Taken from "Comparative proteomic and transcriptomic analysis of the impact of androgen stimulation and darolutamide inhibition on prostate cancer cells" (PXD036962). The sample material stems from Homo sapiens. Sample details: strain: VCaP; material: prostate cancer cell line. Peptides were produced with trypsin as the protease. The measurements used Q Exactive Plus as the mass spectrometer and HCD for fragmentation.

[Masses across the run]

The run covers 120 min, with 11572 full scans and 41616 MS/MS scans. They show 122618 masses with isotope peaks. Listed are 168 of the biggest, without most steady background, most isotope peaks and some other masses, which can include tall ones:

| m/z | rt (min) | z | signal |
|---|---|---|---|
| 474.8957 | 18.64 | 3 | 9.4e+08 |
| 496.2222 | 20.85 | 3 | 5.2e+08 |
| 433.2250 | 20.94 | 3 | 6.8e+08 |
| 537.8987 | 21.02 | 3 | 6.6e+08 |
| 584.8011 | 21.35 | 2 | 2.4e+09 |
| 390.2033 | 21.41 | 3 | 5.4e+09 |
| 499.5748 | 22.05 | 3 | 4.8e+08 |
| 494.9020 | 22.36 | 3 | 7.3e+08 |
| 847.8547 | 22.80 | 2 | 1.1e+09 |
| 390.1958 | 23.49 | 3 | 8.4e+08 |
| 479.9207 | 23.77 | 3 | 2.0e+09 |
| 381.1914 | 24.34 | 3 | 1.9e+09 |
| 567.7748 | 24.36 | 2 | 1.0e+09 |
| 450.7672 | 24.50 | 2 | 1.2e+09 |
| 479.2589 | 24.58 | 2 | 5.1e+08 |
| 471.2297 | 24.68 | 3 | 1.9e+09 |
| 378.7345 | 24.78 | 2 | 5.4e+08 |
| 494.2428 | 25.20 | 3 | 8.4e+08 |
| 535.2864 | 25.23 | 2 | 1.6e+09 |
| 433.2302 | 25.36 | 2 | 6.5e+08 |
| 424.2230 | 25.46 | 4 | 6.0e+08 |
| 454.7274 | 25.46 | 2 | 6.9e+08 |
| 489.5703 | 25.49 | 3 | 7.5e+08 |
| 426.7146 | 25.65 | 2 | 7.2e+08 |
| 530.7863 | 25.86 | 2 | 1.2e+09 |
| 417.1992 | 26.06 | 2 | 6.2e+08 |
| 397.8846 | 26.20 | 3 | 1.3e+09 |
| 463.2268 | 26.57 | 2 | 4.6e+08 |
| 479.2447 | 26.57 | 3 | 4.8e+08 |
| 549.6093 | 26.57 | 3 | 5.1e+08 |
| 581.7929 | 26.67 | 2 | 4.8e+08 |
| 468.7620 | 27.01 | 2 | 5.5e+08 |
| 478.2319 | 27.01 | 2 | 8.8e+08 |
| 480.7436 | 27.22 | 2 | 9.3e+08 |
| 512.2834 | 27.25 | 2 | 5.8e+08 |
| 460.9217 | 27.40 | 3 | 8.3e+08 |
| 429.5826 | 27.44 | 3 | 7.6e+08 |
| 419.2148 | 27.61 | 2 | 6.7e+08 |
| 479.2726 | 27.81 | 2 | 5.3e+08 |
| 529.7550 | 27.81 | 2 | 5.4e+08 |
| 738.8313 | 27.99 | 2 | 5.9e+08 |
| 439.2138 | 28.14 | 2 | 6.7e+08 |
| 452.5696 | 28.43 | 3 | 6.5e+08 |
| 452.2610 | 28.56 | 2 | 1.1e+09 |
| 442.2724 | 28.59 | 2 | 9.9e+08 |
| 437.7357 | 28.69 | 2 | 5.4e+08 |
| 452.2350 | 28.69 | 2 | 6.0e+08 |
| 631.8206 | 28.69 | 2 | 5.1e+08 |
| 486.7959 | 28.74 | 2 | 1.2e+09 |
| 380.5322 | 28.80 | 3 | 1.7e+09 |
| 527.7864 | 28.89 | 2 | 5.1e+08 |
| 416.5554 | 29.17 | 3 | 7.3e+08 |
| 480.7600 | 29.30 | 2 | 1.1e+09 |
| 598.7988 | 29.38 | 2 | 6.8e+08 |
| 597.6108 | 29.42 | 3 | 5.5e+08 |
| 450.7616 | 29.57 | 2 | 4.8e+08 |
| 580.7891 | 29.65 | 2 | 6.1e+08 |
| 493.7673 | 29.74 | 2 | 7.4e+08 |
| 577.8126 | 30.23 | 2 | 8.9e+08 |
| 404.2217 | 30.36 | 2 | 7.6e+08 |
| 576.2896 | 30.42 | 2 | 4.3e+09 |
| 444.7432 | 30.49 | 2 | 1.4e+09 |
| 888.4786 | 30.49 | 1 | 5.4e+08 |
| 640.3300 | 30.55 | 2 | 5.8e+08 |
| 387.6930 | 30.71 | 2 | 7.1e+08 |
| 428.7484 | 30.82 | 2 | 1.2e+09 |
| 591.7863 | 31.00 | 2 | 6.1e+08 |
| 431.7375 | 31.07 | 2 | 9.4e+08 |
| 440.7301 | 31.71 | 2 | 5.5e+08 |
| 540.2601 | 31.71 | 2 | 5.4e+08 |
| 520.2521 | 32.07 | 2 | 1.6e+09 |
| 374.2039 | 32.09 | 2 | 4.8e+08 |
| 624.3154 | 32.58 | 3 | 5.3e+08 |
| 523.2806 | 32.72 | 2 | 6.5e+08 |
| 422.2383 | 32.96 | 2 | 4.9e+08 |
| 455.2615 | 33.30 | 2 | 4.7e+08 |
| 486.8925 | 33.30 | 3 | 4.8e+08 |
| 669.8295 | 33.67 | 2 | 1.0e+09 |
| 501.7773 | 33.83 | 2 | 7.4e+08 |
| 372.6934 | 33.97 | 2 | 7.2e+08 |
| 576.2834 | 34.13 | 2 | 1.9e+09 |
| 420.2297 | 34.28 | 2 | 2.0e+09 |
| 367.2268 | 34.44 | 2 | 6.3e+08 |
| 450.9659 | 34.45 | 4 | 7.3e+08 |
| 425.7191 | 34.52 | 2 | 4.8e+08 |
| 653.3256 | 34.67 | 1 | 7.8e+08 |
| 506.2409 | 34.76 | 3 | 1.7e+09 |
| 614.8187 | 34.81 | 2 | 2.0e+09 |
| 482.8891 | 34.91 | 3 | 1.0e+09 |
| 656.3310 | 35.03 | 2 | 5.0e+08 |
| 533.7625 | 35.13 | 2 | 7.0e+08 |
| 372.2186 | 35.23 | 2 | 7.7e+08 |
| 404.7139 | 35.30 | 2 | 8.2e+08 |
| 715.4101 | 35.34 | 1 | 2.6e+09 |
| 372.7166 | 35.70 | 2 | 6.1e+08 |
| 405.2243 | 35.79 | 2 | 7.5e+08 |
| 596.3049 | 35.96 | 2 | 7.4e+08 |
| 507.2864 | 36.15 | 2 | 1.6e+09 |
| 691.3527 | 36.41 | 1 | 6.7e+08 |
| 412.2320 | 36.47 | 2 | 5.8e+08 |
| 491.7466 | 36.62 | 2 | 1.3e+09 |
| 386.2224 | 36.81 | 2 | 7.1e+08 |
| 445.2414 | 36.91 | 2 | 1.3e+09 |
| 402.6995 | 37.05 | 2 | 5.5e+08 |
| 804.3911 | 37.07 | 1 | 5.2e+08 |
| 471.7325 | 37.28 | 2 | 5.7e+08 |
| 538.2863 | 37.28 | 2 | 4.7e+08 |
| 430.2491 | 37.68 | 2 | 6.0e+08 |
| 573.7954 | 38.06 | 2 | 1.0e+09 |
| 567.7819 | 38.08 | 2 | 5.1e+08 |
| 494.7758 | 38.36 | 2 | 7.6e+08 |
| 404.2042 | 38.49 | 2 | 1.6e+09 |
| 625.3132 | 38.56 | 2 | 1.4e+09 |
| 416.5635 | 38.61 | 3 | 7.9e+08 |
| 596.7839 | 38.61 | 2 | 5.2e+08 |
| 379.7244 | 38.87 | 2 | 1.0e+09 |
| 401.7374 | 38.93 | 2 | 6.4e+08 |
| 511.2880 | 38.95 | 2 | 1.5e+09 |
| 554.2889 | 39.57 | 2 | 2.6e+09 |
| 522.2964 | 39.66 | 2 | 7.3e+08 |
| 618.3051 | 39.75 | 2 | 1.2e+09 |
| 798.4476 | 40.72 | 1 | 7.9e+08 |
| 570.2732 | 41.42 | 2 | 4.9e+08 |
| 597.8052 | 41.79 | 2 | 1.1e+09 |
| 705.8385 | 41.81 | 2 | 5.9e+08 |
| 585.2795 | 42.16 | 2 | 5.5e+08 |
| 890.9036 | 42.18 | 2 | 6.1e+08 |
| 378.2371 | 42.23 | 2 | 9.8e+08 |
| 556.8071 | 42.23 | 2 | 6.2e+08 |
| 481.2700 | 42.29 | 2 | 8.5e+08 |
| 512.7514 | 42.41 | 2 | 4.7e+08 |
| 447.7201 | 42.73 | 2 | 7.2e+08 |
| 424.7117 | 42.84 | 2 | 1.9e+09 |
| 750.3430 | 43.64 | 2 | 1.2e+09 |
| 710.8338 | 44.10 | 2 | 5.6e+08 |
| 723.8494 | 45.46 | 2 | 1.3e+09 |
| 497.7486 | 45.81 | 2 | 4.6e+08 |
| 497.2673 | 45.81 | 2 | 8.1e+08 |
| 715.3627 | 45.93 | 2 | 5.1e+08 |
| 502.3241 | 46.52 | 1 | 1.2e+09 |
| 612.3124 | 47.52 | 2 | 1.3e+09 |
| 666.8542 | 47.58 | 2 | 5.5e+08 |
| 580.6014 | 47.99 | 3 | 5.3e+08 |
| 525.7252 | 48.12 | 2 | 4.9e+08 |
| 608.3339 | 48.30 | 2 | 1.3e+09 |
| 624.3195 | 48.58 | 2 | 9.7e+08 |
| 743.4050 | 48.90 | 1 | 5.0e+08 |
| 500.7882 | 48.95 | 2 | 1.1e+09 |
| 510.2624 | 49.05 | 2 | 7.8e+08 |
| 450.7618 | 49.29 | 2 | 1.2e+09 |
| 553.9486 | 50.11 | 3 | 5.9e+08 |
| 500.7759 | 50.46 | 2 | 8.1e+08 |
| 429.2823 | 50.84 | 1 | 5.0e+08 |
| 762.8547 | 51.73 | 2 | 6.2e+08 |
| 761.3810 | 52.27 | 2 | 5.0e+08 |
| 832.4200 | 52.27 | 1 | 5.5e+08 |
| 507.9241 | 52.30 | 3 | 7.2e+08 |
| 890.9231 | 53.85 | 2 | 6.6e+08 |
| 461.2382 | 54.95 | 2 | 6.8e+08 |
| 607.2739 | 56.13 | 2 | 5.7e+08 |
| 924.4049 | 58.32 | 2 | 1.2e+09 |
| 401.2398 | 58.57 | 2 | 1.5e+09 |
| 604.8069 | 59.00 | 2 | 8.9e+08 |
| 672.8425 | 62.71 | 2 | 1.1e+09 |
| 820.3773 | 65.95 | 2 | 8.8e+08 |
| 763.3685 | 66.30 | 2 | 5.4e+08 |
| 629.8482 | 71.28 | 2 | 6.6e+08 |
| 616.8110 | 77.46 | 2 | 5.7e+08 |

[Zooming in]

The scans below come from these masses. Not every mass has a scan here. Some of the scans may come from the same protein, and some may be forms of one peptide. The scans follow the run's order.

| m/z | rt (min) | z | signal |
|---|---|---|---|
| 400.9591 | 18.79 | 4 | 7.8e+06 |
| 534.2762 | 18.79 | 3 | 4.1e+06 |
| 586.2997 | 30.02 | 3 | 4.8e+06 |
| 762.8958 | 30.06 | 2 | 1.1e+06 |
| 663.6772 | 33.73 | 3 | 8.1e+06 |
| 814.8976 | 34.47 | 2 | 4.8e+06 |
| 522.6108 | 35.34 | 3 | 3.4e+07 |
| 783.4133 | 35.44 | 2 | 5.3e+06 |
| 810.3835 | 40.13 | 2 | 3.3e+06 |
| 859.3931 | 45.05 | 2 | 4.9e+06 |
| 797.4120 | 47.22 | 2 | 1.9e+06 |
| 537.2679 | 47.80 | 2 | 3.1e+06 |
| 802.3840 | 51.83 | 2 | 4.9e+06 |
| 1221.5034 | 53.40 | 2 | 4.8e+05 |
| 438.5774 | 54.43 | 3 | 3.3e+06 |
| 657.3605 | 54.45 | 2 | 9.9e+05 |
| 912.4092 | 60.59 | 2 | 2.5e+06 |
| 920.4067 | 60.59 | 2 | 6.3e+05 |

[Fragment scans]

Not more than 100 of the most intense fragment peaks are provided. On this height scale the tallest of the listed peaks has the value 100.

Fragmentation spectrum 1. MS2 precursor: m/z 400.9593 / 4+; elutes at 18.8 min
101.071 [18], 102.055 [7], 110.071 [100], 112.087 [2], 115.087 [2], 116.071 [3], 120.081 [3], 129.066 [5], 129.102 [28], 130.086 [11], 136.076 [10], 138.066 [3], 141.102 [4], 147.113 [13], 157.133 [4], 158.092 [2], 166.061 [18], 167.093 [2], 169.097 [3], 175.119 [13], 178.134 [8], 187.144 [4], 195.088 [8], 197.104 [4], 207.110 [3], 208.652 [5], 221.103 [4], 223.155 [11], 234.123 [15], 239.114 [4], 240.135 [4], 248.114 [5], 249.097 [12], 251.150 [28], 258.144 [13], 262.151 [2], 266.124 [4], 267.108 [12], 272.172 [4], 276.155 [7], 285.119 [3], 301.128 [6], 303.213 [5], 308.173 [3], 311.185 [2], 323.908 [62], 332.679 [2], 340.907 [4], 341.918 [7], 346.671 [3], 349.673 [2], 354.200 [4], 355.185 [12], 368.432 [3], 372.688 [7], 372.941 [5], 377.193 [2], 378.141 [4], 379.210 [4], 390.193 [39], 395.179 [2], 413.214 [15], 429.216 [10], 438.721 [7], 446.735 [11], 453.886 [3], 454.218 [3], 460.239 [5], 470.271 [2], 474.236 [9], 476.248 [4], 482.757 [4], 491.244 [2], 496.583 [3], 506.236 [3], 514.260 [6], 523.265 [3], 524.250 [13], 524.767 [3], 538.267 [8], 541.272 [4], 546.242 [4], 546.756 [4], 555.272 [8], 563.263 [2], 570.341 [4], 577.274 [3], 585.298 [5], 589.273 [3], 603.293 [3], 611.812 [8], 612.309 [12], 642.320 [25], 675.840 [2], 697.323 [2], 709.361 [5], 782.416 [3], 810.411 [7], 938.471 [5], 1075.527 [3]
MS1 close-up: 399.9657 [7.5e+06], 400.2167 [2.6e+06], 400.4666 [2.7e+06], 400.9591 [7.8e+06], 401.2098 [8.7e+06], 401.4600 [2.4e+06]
Labelled peaks:
y(1)	147.113
y(2)	276.155
y(3)	413.214
y(3)^2+	207.110
y(4)	541.272
y(5)	612.309
y(6)	709.361
y(6)^2+	355.185
y(9)^2+	555.272
y(10)^2+	611.812
y(12)^2+	675.840
y(13)^3+	496.583
y(13)^4+	372.688
b(2)	251.150
b(3)	308.173
b(4)	379.210
b(8)^2+	446.735
y(1)-H2O	129.102
y(1)-NH3	130.086
y(2)-H2O	258.144
y(4)-H2O	523.265
y(4)-NH3	524.250
y(6)-NH3^2+	346.671
y(9)-NH3^2+	546.756
y(10)-NH3^2+	603.293
a(2)	223.155
internal HGA	266.124
internal AIER	470.271
internal IERD	514.260
immonium Q	101.071
immonium E	102.055
immonium H	110.071
immonium R-NH3	112.087
y(13)^4+ iso1	372.941
Rank 1: LHGAIERDPAQHEK (near certain, 99%)
Protein: SWI/SNF-related matrix-associated actin-dependent regulator of chromatin subfamily E member 1-related (HMG20B, Q9P0W2)

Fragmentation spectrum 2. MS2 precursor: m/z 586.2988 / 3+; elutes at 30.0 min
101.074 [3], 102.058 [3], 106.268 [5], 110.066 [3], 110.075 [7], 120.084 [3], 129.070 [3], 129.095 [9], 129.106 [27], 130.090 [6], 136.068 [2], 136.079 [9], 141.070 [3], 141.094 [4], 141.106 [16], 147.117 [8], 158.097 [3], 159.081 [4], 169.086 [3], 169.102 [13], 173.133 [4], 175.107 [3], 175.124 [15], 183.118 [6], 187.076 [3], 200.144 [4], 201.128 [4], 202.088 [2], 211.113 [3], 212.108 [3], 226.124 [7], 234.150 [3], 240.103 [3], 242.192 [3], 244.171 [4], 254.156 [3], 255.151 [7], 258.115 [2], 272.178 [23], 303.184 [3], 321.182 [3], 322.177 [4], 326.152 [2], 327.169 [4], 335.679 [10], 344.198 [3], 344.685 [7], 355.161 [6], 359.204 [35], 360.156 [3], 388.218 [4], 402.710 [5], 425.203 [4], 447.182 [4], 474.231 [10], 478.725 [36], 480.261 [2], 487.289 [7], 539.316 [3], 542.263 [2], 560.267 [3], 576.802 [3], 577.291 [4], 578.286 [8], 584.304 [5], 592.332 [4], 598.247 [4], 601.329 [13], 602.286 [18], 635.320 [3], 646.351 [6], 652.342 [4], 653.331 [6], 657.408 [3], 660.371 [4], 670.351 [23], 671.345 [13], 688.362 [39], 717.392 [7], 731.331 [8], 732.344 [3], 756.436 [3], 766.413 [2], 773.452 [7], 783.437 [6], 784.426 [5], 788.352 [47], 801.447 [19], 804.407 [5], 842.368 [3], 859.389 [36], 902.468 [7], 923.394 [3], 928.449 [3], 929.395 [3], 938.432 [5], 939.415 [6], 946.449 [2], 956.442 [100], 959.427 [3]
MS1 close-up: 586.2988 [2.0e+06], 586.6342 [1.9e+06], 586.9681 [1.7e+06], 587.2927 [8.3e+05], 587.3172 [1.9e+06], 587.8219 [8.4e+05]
Labelled peaks:
y(3)	359.204
y(4)	474.231
y(5)	602.286
y(6)	731.331
y(7)	788.352
y(8)	859.389
y(9)	956.442
y(9)^2+	478.725
b(5)	487.289
b(6)	601.329
b(7)	688.362
b(7)^2+	344.685
b(8)	801.447
y(8)-NH3	842.368
y(9)-H2O	938.432
y(9)-NH3	939.415
b(6)-NH3	584.304
b(7)-H2O	670.351
b(7)-H2O^2+	335.679
b(8)-H2O	783.437
b(8)-NH3	784.426
a(7)	660.371
a(8)	773.452
internal PAGE	355.161
internal PAGEQD	598.247
Rank 1: KLSSANSLPAGEQDSPR (near certain, 99%)
Protein: Rho GTPase-activating protein 6 (ARHGAP6, O43182)

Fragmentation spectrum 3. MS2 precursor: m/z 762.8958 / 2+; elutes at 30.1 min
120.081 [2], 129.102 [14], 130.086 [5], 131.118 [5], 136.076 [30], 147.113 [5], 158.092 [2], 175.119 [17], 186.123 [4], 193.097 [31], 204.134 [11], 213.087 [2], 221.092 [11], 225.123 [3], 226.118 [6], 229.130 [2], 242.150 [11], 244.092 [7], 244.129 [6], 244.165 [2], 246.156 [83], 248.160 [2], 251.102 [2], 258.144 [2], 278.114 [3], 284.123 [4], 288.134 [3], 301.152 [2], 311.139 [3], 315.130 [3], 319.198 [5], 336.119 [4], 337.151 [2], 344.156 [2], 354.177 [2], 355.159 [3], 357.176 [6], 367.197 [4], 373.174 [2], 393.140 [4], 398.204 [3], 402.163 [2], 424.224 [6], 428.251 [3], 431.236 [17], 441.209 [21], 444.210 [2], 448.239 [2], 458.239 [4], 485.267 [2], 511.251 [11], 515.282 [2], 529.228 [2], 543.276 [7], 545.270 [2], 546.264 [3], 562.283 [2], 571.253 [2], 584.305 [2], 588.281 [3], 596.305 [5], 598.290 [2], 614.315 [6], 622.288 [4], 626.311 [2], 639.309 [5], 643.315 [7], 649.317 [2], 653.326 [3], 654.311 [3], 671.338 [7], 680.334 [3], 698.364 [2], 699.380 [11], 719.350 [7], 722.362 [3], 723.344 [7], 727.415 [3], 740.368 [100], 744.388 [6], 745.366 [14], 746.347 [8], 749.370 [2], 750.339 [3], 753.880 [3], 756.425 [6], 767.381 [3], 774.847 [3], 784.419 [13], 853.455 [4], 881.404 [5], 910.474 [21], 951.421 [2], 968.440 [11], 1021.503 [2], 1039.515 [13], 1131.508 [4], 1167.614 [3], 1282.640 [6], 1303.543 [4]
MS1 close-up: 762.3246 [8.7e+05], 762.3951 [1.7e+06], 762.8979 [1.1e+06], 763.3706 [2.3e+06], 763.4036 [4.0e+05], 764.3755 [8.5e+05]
Labelled peaks: nothing assigned
Rank 1: no confident match

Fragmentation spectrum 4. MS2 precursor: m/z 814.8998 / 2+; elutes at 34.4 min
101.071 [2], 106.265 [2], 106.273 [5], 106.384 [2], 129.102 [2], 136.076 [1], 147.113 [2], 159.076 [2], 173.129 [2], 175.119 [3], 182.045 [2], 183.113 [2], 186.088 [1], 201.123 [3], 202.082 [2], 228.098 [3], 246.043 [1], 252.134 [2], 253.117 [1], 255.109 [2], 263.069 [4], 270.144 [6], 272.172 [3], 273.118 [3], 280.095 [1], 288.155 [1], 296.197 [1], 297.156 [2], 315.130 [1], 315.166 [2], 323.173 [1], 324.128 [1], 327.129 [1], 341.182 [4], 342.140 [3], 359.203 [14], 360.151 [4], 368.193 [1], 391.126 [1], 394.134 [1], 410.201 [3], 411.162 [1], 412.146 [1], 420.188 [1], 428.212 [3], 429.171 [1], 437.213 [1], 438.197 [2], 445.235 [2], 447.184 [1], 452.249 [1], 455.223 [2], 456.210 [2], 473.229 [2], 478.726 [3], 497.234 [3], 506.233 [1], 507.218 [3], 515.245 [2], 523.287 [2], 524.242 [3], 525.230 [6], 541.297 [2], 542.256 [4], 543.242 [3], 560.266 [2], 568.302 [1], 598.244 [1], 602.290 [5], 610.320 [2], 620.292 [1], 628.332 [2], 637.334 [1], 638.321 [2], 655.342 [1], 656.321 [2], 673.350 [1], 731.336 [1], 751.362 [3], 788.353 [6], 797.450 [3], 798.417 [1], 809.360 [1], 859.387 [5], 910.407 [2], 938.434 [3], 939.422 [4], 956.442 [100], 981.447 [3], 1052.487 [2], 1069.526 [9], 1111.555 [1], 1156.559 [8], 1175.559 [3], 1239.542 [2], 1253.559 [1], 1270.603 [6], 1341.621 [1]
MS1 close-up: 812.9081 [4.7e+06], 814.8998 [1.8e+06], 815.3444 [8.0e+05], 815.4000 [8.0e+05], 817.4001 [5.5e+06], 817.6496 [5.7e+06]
Compared with scan 2, this peptide measures about 128.09 Da lighter. Shared peaks include that scan's y(3), y(5), y(6), y(7), y(8), y(9) and y(9)^2+. Shifted by that mass: scan 2's b(7) to 560.266 (b(6) here), b(8) to 673.350 (b(7) here).
Labelled peaks:
y(1)	175.119
y(2)	272.172
y(3)	359.203
y(5)	602.290
y(6)	731.336
y(7)	788.353
y(8)	859.387
y(9)	956.442
y(9)^2+	478.726
y(10)	1069.526
y(11)	1156.559
b(2)	201.123
b(3)	288.155
b(6)	560.266
b(7)	673.350
y(9)-H2O	938.434
y(9)-NH3	939.422
b(2)-H2O	183.113
b(3)-H2O	270.144
b(4)-H2O	341.182
b(5)-H2O	455.223
b(5)-NH3	456.210
b(6)-H2O	542.256
b(6)-NH3	543.242
b(7)-H2O	655.342
b(7)-NH3	656.321
b(13)-NH3	1253.559
a(2)	173.129
internal SA	159.076
internal AN	186.088
internal NS	202.082
internal SAN-H2O	255.109
internal SAN	273.118
internal NSL-H2O	297.156
internal GEQ	315.130
internal NSL	315.166
internal SSAN	360.151
internal PAGEQD	598.244
immonium Q	101.071
Rank 1: LSSANSLPAGEQDSPR (near certain, 99%)
Protein: Rho GTPase-activating protein 6 (ARHGAP6, O43182)

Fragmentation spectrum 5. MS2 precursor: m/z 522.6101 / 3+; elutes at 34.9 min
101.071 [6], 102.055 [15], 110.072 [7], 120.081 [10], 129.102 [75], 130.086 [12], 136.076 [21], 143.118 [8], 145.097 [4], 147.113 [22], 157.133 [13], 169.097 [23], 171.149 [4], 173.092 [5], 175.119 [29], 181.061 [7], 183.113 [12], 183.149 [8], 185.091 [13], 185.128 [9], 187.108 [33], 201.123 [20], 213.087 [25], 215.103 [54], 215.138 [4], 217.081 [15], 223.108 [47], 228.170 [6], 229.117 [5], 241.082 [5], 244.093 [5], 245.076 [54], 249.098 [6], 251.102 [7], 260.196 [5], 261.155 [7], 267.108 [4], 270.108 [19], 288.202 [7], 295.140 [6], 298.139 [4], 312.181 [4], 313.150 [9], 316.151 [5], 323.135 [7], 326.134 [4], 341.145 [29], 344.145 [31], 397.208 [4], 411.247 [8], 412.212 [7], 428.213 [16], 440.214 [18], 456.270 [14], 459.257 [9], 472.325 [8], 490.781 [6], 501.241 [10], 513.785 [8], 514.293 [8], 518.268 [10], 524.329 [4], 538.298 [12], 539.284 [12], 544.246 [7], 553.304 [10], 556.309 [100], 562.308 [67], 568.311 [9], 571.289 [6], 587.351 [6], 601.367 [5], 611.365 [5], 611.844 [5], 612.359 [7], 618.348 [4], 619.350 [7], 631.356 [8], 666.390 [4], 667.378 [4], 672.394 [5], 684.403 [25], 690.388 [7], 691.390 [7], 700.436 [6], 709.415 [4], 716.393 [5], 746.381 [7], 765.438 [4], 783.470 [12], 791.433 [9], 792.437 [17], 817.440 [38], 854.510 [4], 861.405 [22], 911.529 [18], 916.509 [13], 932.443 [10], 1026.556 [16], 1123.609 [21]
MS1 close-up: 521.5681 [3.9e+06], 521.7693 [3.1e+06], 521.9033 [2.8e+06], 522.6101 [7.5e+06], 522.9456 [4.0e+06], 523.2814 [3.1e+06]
Labelled peaks:
y(1)	147.113
y(2)	261.155
y(4)	459.257
y(5)	556.309
y(6)	684.403
y(7)	783.470
y(8)	854.510
y(9)	911.529
y(9)^2+	456.270
y(10)	1026.556
y(10)^2+	513.785
y(11)	1123.609
y(11)^2+	562.308
y(12)^2+	611.844
b(2)	215.103
b(3)	344.145
y(1)-H2O	129.102
y(1)-NH3	130.086
y(3)-NH3^2+	173.092
y(5)-H2O	538.298
y(5)-NH3	539.284
y(6)-H2O	666.390
y(6)-NH3	667.378
y(11)-H2O^2+	553.304
b(3)-H2O	326.134
a(2)	187.108
a(3)	316.151
internal DGA	244.093
internal PDG	270.108
internal PTN-H2O	295.140
internal PTN	313.150
internal PDGA	341.145
internal PDGAV	440.214
internal PDGAVK	568.311
immonium E	102.055
Rank 1: VDEVPDGAVKPPTNK (near certain, 99%)
Protein: PC4 and SFRS1-interacting protein (PSIP1, O75475)
Another precursor seems to contribute: KVTEDALIR (2+, m/z 522.81): y(1) 175.119, b(2) 228.170, y(2) 288.202, y(4) 472.325, y(5) 587.351, y(6) 716.393, y(7) 817.440, y(8) 916.509

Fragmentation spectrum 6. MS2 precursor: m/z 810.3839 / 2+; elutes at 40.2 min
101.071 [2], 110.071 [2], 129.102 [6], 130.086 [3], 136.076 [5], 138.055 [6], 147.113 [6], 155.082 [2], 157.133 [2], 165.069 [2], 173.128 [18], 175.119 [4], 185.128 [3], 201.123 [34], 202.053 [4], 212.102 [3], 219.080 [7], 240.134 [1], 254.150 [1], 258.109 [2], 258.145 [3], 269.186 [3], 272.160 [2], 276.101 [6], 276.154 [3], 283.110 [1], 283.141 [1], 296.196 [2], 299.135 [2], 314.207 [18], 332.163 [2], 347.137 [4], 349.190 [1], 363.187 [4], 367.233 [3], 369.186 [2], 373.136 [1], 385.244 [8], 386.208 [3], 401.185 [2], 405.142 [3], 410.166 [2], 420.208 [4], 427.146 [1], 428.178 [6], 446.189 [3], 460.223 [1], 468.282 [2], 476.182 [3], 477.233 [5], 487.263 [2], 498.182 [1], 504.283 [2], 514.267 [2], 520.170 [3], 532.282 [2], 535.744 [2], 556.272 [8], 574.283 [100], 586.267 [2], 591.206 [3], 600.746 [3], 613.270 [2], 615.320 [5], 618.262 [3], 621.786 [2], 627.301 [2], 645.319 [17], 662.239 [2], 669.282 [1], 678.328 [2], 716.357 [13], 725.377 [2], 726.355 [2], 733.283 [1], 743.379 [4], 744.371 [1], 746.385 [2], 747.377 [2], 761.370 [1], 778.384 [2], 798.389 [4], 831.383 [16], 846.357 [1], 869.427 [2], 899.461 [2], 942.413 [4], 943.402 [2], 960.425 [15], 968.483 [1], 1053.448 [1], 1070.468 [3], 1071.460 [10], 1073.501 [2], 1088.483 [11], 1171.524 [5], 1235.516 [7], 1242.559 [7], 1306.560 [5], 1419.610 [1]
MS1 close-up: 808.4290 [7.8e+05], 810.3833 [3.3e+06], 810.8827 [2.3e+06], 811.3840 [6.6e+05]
Labelled peaks:
y(1)	147.113
y(2)	276.154
y(3)	363.187
y(4)	420.208
y(5)	477.233
y(6)	574.283
y(7)	645.319
y(8)	716.357
y(9)	831.383
y(10)	960.425
y(11)	1088.483
y(12)	1235.516
y(12)^2+	618.262
y(13)	1306.560
b(2)	201.123
b(3)	314.207
b(4)	385.244
b(5)	532.282
y(1)-H2O	129.102
y(1)-NH3	130.086
y(2)-H2O	258.145
y(6)-H2O	556.272
y(10)-H2O	942.413
y(10)-NH3	943.402
y(11)-H2O	1070.468
y(11)-NH3	1071.460
y(11)-H2O^2+	535.744
y(12)-CH4SO	1171.524
y(12)-CH4SO^2+	586.267
y(13)-CH4SO	1242.559
b(3)-H2O	296.196
b(4)-H2O	367.233
b(5)-CH4SO	468.282
b(5)-H2O	514.267
b(7)-CH4SO	725.377
a(2)	173.128
a(5)	504.283
precursor-CH4SO^2+	778.384
internal PG	155.082
internal LA-CO	157.133
internal LA	185.128
internal PGG	212.102
internal AM(+15.99)	219.080
internal AAP	240.134
internal QE	258.109
internal M(+15.99)Q	276.101
internal APGG	283.141
internal PGGS	299.135
internal LAM(+15.99)	332.163
internal AM(+15.99)Q	347.137
internal QED	373.136
internal M(+15.99)QE	405.142
internal PGGSE	428.178
internal LAM(+15.99)Q	460.223
internal AM(+15.99)QE	476.182
internal M(+15.99)QED	520.170
immonium Q	101.071
Rank 1: SLLAM(+15.99)QEDAAPGGSEK (near certain, 99%)
Protein: Rho GTPase-activating protein 6 (ARHGAP6, O43182)

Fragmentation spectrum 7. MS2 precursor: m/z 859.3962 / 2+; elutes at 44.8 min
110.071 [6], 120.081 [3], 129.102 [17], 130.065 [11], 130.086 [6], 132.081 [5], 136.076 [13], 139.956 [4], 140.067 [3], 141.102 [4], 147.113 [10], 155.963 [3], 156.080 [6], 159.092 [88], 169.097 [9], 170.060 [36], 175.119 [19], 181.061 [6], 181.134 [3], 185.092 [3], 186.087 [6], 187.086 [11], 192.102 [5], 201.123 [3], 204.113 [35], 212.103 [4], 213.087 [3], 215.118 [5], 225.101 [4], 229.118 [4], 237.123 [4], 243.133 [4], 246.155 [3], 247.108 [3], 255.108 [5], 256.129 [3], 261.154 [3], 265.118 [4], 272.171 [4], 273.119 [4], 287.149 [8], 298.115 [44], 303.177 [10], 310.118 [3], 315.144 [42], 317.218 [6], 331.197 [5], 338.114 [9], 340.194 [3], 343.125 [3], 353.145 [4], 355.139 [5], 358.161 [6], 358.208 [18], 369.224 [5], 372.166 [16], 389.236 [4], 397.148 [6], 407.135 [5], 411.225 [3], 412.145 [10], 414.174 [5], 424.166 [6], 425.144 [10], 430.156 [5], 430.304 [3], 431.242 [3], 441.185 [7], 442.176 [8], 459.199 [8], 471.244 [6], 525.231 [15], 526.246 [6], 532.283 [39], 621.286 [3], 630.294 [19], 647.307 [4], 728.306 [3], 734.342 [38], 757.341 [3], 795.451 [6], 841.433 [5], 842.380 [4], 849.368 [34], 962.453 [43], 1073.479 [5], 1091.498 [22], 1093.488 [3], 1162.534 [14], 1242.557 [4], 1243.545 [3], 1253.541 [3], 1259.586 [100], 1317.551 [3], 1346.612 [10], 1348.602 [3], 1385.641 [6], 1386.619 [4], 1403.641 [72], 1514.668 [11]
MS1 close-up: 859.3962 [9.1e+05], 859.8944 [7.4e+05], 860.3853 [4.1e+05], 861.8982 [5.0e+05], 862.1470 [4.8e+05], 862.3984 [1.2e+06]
Labelled peaks:
y(1)	175.119
y(2)	246.155
y(3)	303.177
y(5)	532.283
y(6)	647.307
y(7)	734.342
y(8)	849.368
y(9)	962.453
y(10)	1091.498
y(11)	1162.534
y(12)	1259.586
y(12)^2+	630.294
y(13)	1346.612
y(14)	1403.641
b(2)	315.144
b(3)	372.166
b(4)	459.199
y(10)-H2O	1073.479
y(12)-NH3	1242.557
y(12)-H2O^2+	621.286
y(14)-NH3	1386.619
y(15)-NH3	1514.668
y(15)-H2O^2+	757.341
b(2)-NH3	298.115
b(3)-NH3	355.139
b(4)-H2O	441.185
b(4)-NH3	442.176
a(2)	287.149
internal PA-CO	141.102
internal PA	169.097
internal SP	185.092
internal QG	186.087
internal LD-CO	201.123
internal LD	229.118
internal EL	243.133
internal QGS-H2O	255.108
internal SPA	256.129
internal QGS	273.119
internal ELD	358.161
internal PAEL	411.225
immonium W	159.092
Rank 1: WQGSPAELDSDTQGAR (near certain, 99%)
Protein: Rho GTPase-activating protein 6 (ARHGAP6, O43182)

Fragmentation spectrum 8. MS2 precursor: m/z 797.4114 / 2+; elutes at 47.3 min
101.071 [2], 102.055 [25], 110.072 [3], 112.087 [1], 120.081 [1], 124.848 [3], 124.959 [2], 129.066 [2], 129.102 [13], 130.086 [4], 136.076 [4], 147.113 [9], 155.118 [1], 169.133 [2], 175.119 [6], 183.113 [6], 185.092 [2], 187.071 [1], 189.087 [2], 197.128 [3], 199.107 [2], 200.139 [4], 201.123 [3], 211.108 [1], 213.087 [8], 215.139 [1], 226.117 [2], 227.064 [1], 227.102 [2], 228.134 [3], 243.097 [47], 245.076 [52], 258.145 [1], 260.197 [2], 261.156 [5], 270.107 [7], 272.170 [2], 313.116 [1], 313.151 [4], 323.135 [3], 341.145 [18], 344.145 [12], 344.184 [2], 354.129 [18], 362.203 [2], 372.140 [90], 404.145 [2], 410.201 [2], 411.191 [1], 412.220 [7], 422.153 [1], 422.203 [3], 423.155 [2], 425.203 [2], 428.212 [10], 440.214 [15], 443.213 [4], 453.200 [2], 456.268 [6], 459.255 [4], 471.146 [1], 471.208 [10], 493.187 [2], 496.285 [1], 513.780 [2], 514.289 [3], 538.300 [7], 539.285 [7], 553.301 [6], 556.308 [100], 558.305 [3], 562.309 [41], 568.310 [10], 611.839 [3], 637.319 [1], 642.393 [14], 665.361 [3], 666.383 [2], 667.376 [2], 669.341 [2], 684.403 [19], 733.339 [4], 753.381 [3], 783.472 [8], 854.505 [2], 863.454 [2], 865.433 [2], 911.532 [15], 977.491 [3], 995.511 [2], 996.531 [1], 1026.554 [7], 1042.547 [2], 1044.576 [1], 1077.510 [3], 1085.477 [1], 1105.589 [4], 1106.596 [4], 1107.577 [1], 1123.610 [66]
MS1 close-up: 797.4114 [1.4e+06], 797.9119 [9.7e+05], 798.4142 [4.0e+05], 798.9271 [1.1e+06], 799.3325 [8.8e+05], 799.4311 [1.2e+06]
Compared with scan 5, the neutral mass is about 28.00 Da heavier. Shared peaks include scan 5's y(8), y(9), y(9)^2+, y(10), y(10)^2+, y(11), y(11)^2+ and y(12)^2+. Moved by the same mass: scan 5's b(2) to 243.097, b(3) to 372.140.
Labelled peaks:
y(1)	147.113
y(2)	261.156
y(3)	362.203
y(4)	459.255
y(5)	556.308
y(6)	684.403
y(7)	783.472
y(8)	854.505
y(9)	911.532
y(9)^2+	456.268
y(10)	1026.554
y(10)^2+	513.780
y(11)	1123.610
y(11)^2+	562.309
y(12)^2+	611.839
b(2)	243.097
b(3)	372.140
b(4)	471.208
y(1)-H2O	129.102
y(1)-NH3	130.086
y(5)-H2O	538.300
y(5)-NH3	539.285
y(6)-NH3	667.376
y(11)-H2O	1105.589
y(11)-H2O^2+	553.301
b(3)-H2O	354.129
b(4)-H2O	453.200
a(3)	344.145
a(4)	443.213
internal GA-CO	101.071
internal GA	129.066
internal VP-CO	169.133
internal PD-CO	185.092
internal VP	197.128
internal PT	199.107
internal PD	213.087
internal DE-H2O	227.064
internal GAV	228.134
internal DE	245.076
internal PDG	270.107
internal PTN	313.151
internal PDGA	341.145
internal PPTN	410.201
internal PDGAV	440.214
internal PDGAVK	568.310
immonium E	102.055
y(11)-H2O iso1	1106.596
Rank 1: (+27.99)-VDEVPDGAVKPPTNK (very likely, 85%)
Protein: PC4 and SFRS1-interacting protein (PSIP1, O75475)

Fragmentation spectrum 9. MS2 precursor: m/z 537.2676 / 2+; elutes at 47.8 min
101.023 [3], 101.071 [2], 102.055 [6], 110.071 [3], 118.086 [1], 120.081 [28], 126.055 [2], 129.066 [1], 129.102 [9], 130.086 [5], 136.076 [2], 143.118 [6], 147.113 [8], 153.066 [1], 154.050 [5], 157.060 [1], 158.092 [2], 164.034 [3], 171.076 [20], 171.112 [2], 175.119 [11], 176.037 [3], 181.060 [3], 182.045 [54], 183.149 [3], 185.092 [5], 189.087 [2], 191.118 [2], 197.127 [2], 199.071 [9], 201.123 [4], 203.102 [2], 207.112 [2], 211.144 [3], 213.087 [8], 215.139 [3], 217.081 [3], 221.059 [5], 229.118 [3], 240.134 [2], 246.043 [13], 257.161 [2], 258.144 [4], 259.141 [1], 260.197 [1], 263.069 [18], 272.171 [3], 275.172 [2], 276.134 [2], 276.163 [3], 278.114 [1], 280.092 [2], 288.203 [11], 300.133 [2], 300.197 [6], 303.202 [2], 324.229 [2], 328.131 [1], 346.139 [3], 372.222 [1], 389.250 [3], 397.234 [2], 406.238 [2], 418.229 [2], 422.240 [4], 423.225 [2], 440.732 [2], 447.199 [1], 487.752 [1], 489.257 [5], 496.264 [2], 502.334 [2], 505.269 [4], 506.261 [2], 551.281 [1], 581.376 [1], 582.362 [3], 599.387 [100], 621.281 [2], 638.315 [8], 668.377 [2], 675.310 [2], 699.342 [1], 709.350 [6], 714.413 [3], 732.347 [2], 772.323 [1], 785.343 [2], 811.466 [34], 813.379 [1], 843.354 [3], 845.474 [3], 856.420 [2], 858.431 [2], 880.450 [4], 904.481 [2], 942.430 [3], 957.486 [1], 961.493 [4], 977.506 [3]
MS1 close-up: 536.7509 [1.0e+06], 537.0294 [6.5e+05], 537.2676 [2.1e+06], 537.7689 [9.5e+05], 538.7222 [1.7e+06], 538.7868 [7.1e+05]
Labelled peaks:
y(1)	175.119
y(2)	276.163
y(3)	389.250
y(4)	502.334
y(5)	599.387
y(5)^2+	300.197
y(6)	714.413
y(7)	811.466
y(7)^2+	406.238
b(2)	263.069
y(1)-NH3	158.092
y(2)-NH3	259.141
y(3)-NH3	372.222
y(5)-H2O	581.376
y(5)-NH3	582.362
y(7)-H2O^2+	397.234
b(2)-CH4SO	199.071
precursor-CH4SO^2+	505.269
internal PLL	324.229
internal PDPL	423.225
Rank 1: DM(+15.99)PDPLLTR (near certain, 99%)
Protein: Rho GTPase-activating protein 6 (ARHGAP6, O43182)

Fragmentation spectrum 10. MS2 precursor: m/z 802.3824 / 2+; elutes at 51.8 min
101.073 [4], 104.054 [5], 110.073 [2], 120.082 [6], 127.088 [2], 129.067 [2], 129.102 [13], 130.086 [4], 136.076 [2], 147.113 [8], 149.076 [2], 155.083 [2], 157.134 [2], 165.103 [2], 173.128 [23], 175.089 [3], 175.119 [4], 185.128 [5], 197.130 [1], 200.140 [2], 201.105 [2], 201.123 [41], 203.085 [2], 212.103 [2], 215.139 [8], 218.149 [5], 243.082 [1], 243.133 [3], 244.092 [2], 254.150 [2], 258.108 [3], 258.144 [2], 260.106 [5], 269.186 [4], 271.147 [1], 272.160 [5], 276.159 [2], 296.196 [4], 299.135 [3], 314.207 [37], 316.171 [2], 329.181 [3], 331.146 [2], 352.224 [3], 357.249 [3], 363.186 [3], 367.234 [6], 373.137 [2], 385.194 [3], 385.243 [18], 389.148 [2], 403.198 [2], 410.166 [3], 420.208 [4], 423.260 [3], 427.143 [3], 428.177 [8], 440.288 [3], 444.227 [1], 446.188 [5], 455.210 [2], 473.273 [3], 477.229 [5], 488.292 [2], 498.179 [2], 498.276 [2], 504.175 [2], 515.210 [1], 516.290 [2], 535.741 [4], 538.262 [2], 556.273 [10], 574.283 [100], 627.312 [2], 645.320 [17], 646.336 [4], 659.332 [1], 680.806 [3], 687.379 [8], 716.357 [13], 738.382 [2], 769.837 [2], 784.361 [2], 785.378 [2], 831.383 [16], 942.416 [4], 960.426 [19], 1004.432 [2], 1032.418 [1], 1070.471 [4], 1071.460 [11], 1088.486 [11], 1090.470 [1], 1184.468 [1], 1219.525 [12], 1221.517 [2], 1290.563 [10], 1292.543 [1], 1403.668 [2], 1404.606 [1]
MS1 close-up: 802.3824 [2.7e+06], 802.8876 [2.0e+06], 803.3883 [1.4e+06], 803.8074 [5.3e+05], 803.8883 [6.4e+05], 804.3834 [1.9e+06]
Relative to scan 6, the neutral mass is about 16.00 Da lighter. Recurring here: scan 6's y(4), y(5), y(6), y(7), y(8), y(9), y(10) and y(11). Shifted by that mass: that scan's b(5) to 516.290, y(12) to 1219.525, y(13) to 1290.563.
Labelled peaks:
y(1)	147.113
y(2)	276.159
y(3)	363.186
y(4)	420.208
y(5)	477.229
y(6)	574.283
y(7)	645.320
y(8)	716.357
y(9)	831.383
y(10)	960.426
y(11)	1088.486
y(12)	1219.525
y(13)	1290.563
b(2)	201.123
b(3)	314.207
b(4)	385.243
b(5)	516.290
y(1)-H2O	129.102
y(1)-NH3	130.086
y(2)-H2O	258.144
y(6)-H2O	556.273
y(11)-H2O	1070.471
y(11)-NH3	1071.460
y(11)-H2O^2+	535.741
b(3)-H2O	296.196
b(4)-H2O	367.234
b(5)-H2O	498.276
b(6)-NH3	627.312
b(9)-NH3	942.416
a(2)	173.128
a(4)	357.249
a(5)	488.292
internal PG-CO	127.088
internal PG	155.083
internal LA-CO	157.134
internal AM-CO	175.089
internal LA	185.128
internal AM	203.085
internal PGG	212.103
internal QE	258.108
internal MQ	260.106
internal PGGS	299.135
internal LAM	316.171
internal AMQ	331.146
internal QED	373.137
internal MQE	389.148
internal PGGSE	428.177
internal LAMQ	444.227
internal MQED	504.175
immonium M	104.054
Rank 1: SLLAMQEDAAPGGSEK (near certain, 99%)
Protein: Rho GTPase-activating protein 6 (ARHGAP6, O43182)

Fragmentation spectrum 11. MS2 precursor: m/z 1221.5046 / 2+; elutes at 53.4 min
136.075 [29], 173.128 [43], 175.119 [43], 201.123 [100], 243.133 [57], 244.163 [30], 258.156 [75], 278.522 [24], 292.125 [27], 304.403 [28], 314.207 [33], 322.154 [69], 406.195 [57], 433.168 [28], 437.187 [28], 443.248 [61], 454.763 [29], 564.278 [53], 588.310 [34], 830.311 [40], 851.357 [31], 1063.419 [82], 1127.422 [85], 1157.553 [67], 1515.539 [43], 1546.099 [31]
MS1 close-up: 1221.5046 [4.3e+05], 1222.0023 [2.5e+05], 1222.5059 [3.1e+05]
Labelled peaks: nothing assigned
Rank 1: no peptide assigned

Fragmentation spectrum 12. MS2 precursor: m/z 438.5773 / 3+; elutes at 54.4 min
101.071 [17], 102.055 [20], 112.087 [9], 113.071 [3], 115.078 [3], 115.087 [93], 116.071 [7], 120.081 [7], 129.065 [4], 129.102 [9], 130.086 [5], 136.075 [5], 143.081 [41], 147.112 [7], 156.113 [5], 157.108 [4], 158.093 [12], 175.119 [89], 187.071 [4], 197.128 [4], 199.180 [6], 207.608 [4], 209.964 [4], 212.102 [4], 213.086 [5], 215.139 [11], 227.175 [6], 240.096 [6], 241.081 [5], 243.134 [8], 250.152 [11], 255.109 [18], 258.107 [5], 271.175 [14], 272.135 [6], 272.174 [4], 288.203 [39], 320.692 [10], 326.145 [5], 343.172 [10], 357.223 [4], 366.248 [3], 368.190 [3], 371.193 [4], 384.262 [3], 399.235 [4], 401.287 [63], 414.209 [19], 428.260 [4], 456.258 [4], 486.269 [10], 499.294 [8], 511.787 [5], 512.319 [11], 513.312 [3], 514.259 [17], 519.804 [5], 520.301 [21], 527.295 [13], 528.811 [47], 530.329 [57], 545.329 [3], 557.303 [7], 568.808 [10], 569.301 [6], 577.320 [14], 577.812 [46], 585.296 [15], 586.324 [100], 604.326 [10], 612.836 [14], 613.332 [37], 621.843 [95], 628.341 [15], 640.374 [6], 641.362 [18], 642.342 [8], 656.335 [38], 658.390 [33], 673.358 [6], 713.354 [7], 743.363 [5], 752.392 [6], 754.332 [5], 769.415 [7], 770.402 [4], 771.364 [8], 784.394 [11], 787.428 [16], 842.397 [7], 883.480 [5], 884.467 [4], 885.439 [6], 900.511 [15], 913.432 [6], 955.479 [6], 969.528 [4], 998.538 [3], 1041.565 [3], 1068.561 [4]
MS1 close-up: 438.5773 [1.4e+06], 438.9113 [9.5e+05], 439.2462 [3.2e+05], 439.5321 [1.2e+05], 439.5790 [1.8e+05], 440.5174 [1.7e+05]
Labelled peaks:
y(1)	175.119
y(2)	288.203
y(3)	401.287
y(4)	530.329
y(5)	658.390
y(6)	787.428
y(7)	900.511
y(8)^2+	528.811
y(9)^2+	586.324
y(10)^2+	621.843
b(2)	143.081
b(3)	258.107
b(4)	414.209
b(4)^2+	207.608
b(5)	527.295
b(6)	656.335
b(7)	784.394
b(8)	913.432
y(1)-H2O	157.108
y(1)-NH3	158.093
y(2)-NH3	271.175
y(3)-NH3	384.262
y(4)-H2O	512.319
y(5)-H2O	640.374
y(5)-NH3	641.362
y(5)-H2O^2+	320.692
y(6)-H2O	769.415
y(6)-NH3	770.402
y(7)-NH3	883.480
y(8)-H2O^2+	519.804
y(8)-NH3^2+	520.301
y(9)-H2O^2+	577.320
y(9)-NH3^2+	577.812
y(10)-H2O^2+	612.836
y(10)-NH3^2+	613.332
b(3)-H2O	240.096
a(2)	115.087
a(5)	499.294
a(6)	628.341
a(8)	885.439
internal AD	187.071
internal LL-CO	199.180
internal LE-CO	215.139
internal LL	227.175
internal LE	243.134
internal DR	272.135
internal ADR	343.172
internal LEQ	371.193
internal RLE	399.235
internal ADRL	456.258
internal DRLE	514.259
immonium Q	101.071
immonium E	102.055
immonium R-NH3	112.087
Rank 1: AADRLEQELLR (near certain, 99%)
Protein: Coiled-coil domain-containing protein 137 (CCDC137, Q6PK04)

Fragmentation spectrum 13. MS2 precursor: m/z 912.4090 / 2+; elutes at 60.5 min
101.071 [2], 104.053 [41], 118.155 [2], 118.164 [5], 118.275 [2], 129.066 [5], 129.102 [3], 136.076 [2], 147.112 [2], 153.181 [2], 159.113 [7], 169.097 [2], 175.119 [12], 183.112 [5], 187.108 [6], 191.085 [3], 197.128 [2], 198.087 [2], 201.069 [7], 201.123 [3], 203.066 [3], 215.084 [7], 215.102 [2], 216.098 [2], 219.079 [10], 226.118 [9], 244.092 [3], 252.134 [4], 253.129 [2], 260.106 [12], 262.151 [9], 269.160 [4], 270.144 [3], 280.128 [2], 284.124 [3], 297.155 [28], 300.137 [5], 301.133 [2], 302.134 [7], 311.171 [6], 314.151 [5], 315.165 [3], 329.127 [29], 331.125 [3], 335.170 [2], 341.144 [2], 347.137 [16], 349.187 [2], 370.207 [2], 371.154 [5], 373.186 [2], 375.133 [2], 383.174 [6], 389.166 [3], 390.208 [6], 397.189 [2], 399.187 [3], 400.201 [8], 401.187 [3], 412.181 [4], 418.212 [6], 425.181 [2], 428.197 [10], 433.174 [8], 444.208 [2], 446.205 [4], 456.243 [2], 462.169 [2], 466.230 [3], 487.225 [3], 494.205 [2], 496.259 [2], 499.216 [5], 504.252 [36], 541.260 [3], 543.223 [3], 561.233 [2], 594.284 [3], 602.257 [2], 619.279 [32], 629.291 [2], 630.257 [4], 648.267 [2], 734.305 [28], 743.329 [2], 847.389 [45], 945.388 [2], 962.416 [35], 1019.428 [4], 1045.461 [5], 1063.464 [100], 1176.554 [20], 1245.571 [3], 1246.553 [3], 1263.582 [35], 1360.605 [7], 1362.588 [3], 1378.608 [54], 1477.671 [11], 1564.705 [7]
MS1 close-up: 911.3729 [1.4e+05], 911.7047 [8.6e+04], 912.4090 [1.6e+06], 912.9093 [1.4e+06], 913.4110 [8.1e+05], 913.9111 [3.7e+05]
Labelled peaks:
y(1)	175.119
y(2)	262.151
y(3)	390.208
y(4)	504.252
y(5)	619.279
y(6)	734.305
y(7)	847.389
y(8)	962.416
y(9)	1063.464
y(10)	1176.554
y(11)	1263.582
y(12)	1378.608
y(13)	1477.671
y(14)	1564.705
b(2)	129.066
b(3)	260.106
b(4)	347.137
b(5)	446.205
b(6)	561.233
b(7)	648.267
y(3)-NH3	373.186
y(4)-NH3	487.225
y(5)-NH3	602.257
y(8)-NH3	945.388
y(9)-H2O	1045.461
y(11)-H2O	1245.571
y(11)-NH3	1246.553
y(12)-H2O	1360.605
b(4)-H2O	329.127
b(5)-H2O	428.197
b(6)-H2O	543.223
b(7)-H2O	630.257
a(2)	101.071
a(5)	418.212
internal SV-CO	159.113
internal SV-H2O	169.097
internal SI-H2O	183.112
internal SV	187.108
internal MS-CO	191.085
internal QS-H2O	198.087
internal MS-H2O	201.069
internal SI	201.123
internal DS	203.066
internal VD	215.102
internal QS	216.098
internal MS	219.079
internal SVD-H2O	284.124
internal SVD	302.134
internal SVDS	389.166
internal MSVD	433.174
immonium M	104.053
Rank 1: GAMSVDSITDLDDNQSR (near certain, 99%)
Protein: Rho GTPase-activating protein 6 (ARHGAP6, O43182)

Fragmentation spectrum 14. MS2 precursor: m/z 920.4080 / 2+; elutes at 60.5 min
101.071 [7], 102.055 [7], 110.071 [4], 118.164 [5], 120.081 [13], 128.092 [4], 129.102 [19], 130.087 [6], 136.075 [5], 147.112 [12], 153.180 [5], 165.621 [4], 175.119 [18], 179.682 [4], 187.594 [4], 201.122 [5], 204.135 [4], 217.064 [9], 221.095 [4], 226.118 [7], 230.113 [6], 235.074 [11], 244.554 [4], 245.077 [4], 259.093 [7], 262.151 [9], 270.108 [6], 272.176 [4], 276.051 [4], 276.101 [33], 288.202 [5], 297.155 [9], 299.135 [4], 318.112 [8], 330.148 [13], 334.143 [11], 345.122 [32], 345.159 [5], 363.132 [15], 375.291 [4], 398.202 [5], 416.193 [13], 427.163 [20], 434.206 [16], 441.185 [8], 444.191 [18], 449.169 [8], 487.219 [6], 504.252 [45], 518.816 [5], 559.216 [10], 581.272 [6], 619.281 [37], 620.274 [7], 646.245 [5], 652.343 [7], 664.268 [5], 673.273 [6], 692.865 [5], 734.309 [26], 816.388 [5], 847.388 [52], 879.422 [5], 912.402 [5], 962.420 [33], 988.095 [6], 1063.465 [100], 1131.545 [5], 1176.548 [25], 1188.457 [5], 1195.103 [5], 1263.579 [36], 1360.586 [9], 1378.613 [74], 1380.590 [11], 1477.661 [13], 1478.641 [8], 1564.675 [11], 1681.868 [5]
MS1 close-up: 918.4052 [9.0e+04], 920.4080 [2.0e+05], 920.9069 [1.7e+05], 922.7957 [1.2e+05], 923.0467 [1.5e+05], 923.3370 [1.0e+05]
Compared with scan 13, the neutral mass is about 16.00 Da heavier. Shared peaks include scan 13's y(6), y(7), y(8), y(9), y(10), y(11), y(12) and y(13). Shifted by that mass: scan 13's b(3) to 276.101, b(4) to 363.132, b(7) to 664.268.
Labelled peaks:
y(1)	175.119
y(2)	262.151
y(4)	504.252
y(5)	619.281
y(6)	734.309
y(7)	847.388
y(8)	962.420
y(9)	1063.465
y(10)	1176.548
y(11)	1263.579
y(12)	1378.613
y(13)	1477.661
b(3)	276.101
b(4)	363.132
b(7)	664.268
y(4)-NH3	487.219
y(12)-H2O	1360.586
b(4)-CH4SO	299.135
b(4)-H2O	345.122
b(5)-CH4SO	398.202
b(5)-H2O	444.191
b(6)-H2O	559.216
b(7)-H2O	646.245
a(2)	101.071
internal SI	201.122
internal M(+15.99)S-H2O	217.064
internal M(+15.99)S	235.074
internal M(+15.99)SV	334.143
internal M(+15.99)SVD	449.169
Rank 1: GAM(+15.99)SVDSITDLDDNQSR (near certain, 99%)
Protein: Rho GTPase-activating protein 6 (ARHGAP6, O43182)

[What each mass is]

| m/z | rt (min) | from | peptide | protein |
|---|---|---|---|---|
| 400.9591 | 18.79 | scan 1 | LHGAIERDPAQHEK | HMG20B |
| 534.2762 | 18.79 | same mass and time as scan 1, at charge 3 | LHGAIERDPAQHEK | HMG20B |
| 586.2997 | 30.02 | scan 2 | KLSSANSLPAGEQDSPR | ARHGAP6 |
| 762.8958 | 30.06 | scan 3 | no label | - |
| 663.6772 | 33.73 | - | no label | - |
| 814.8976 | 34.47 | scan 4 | LSSANSLPAGEQDSPR | ARHGAP6 |
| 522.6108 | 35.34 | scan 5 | VDEVPDGAVKPPTNK | PSIP1 |
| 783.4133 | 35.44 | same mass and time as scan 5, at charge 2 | VDEVPDGAVKPPTNK | PSIP1 |
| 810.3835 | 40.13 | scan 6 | SLLAM(+15.99)QEDAAPGGSEK | ARHGAP6 |
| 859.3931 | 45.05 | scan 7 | WQGSPAELDSDTQGAR | ARHGAP6 |
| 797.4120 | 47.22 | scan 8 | (+27.99)-VDEVPDGAVKPPTNK | PSIP1 |
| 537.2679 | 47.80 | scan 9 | DM(+15.99)PDPLLTR | ARHGAP6 |
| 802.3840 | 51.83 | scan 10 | SLLAMQEDAAPGGSEK | ARHGAP6 |
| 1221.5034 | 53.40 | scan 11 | no label | - |
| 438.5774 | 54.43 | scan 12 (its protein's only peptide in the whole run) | AADRLEQELLR | CCDC137 (rests on one peptide) |
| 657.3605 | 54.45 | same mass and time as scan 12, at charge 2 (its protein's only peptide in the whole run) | AADRLEQELLR | CCDC137 (rests on one peptide) |
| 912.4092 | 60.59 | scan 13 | GAMSVDSITDLDDNQSR | ARHGAP6 |
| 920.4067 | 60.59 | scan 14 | GAM(+15.99)SVDSITDLDDNQSR | ARHGAP6 |

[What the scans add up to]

- Scans 2, 4, 6, 7, 9, 10, 13 and 14: 6 peptides of Rho GTPase-activating protein 6 (ARHGAP6, O43182). These scans cover residues 360-376, 475-483, 680-695, 783-798 and 925-941 of its 974 residues.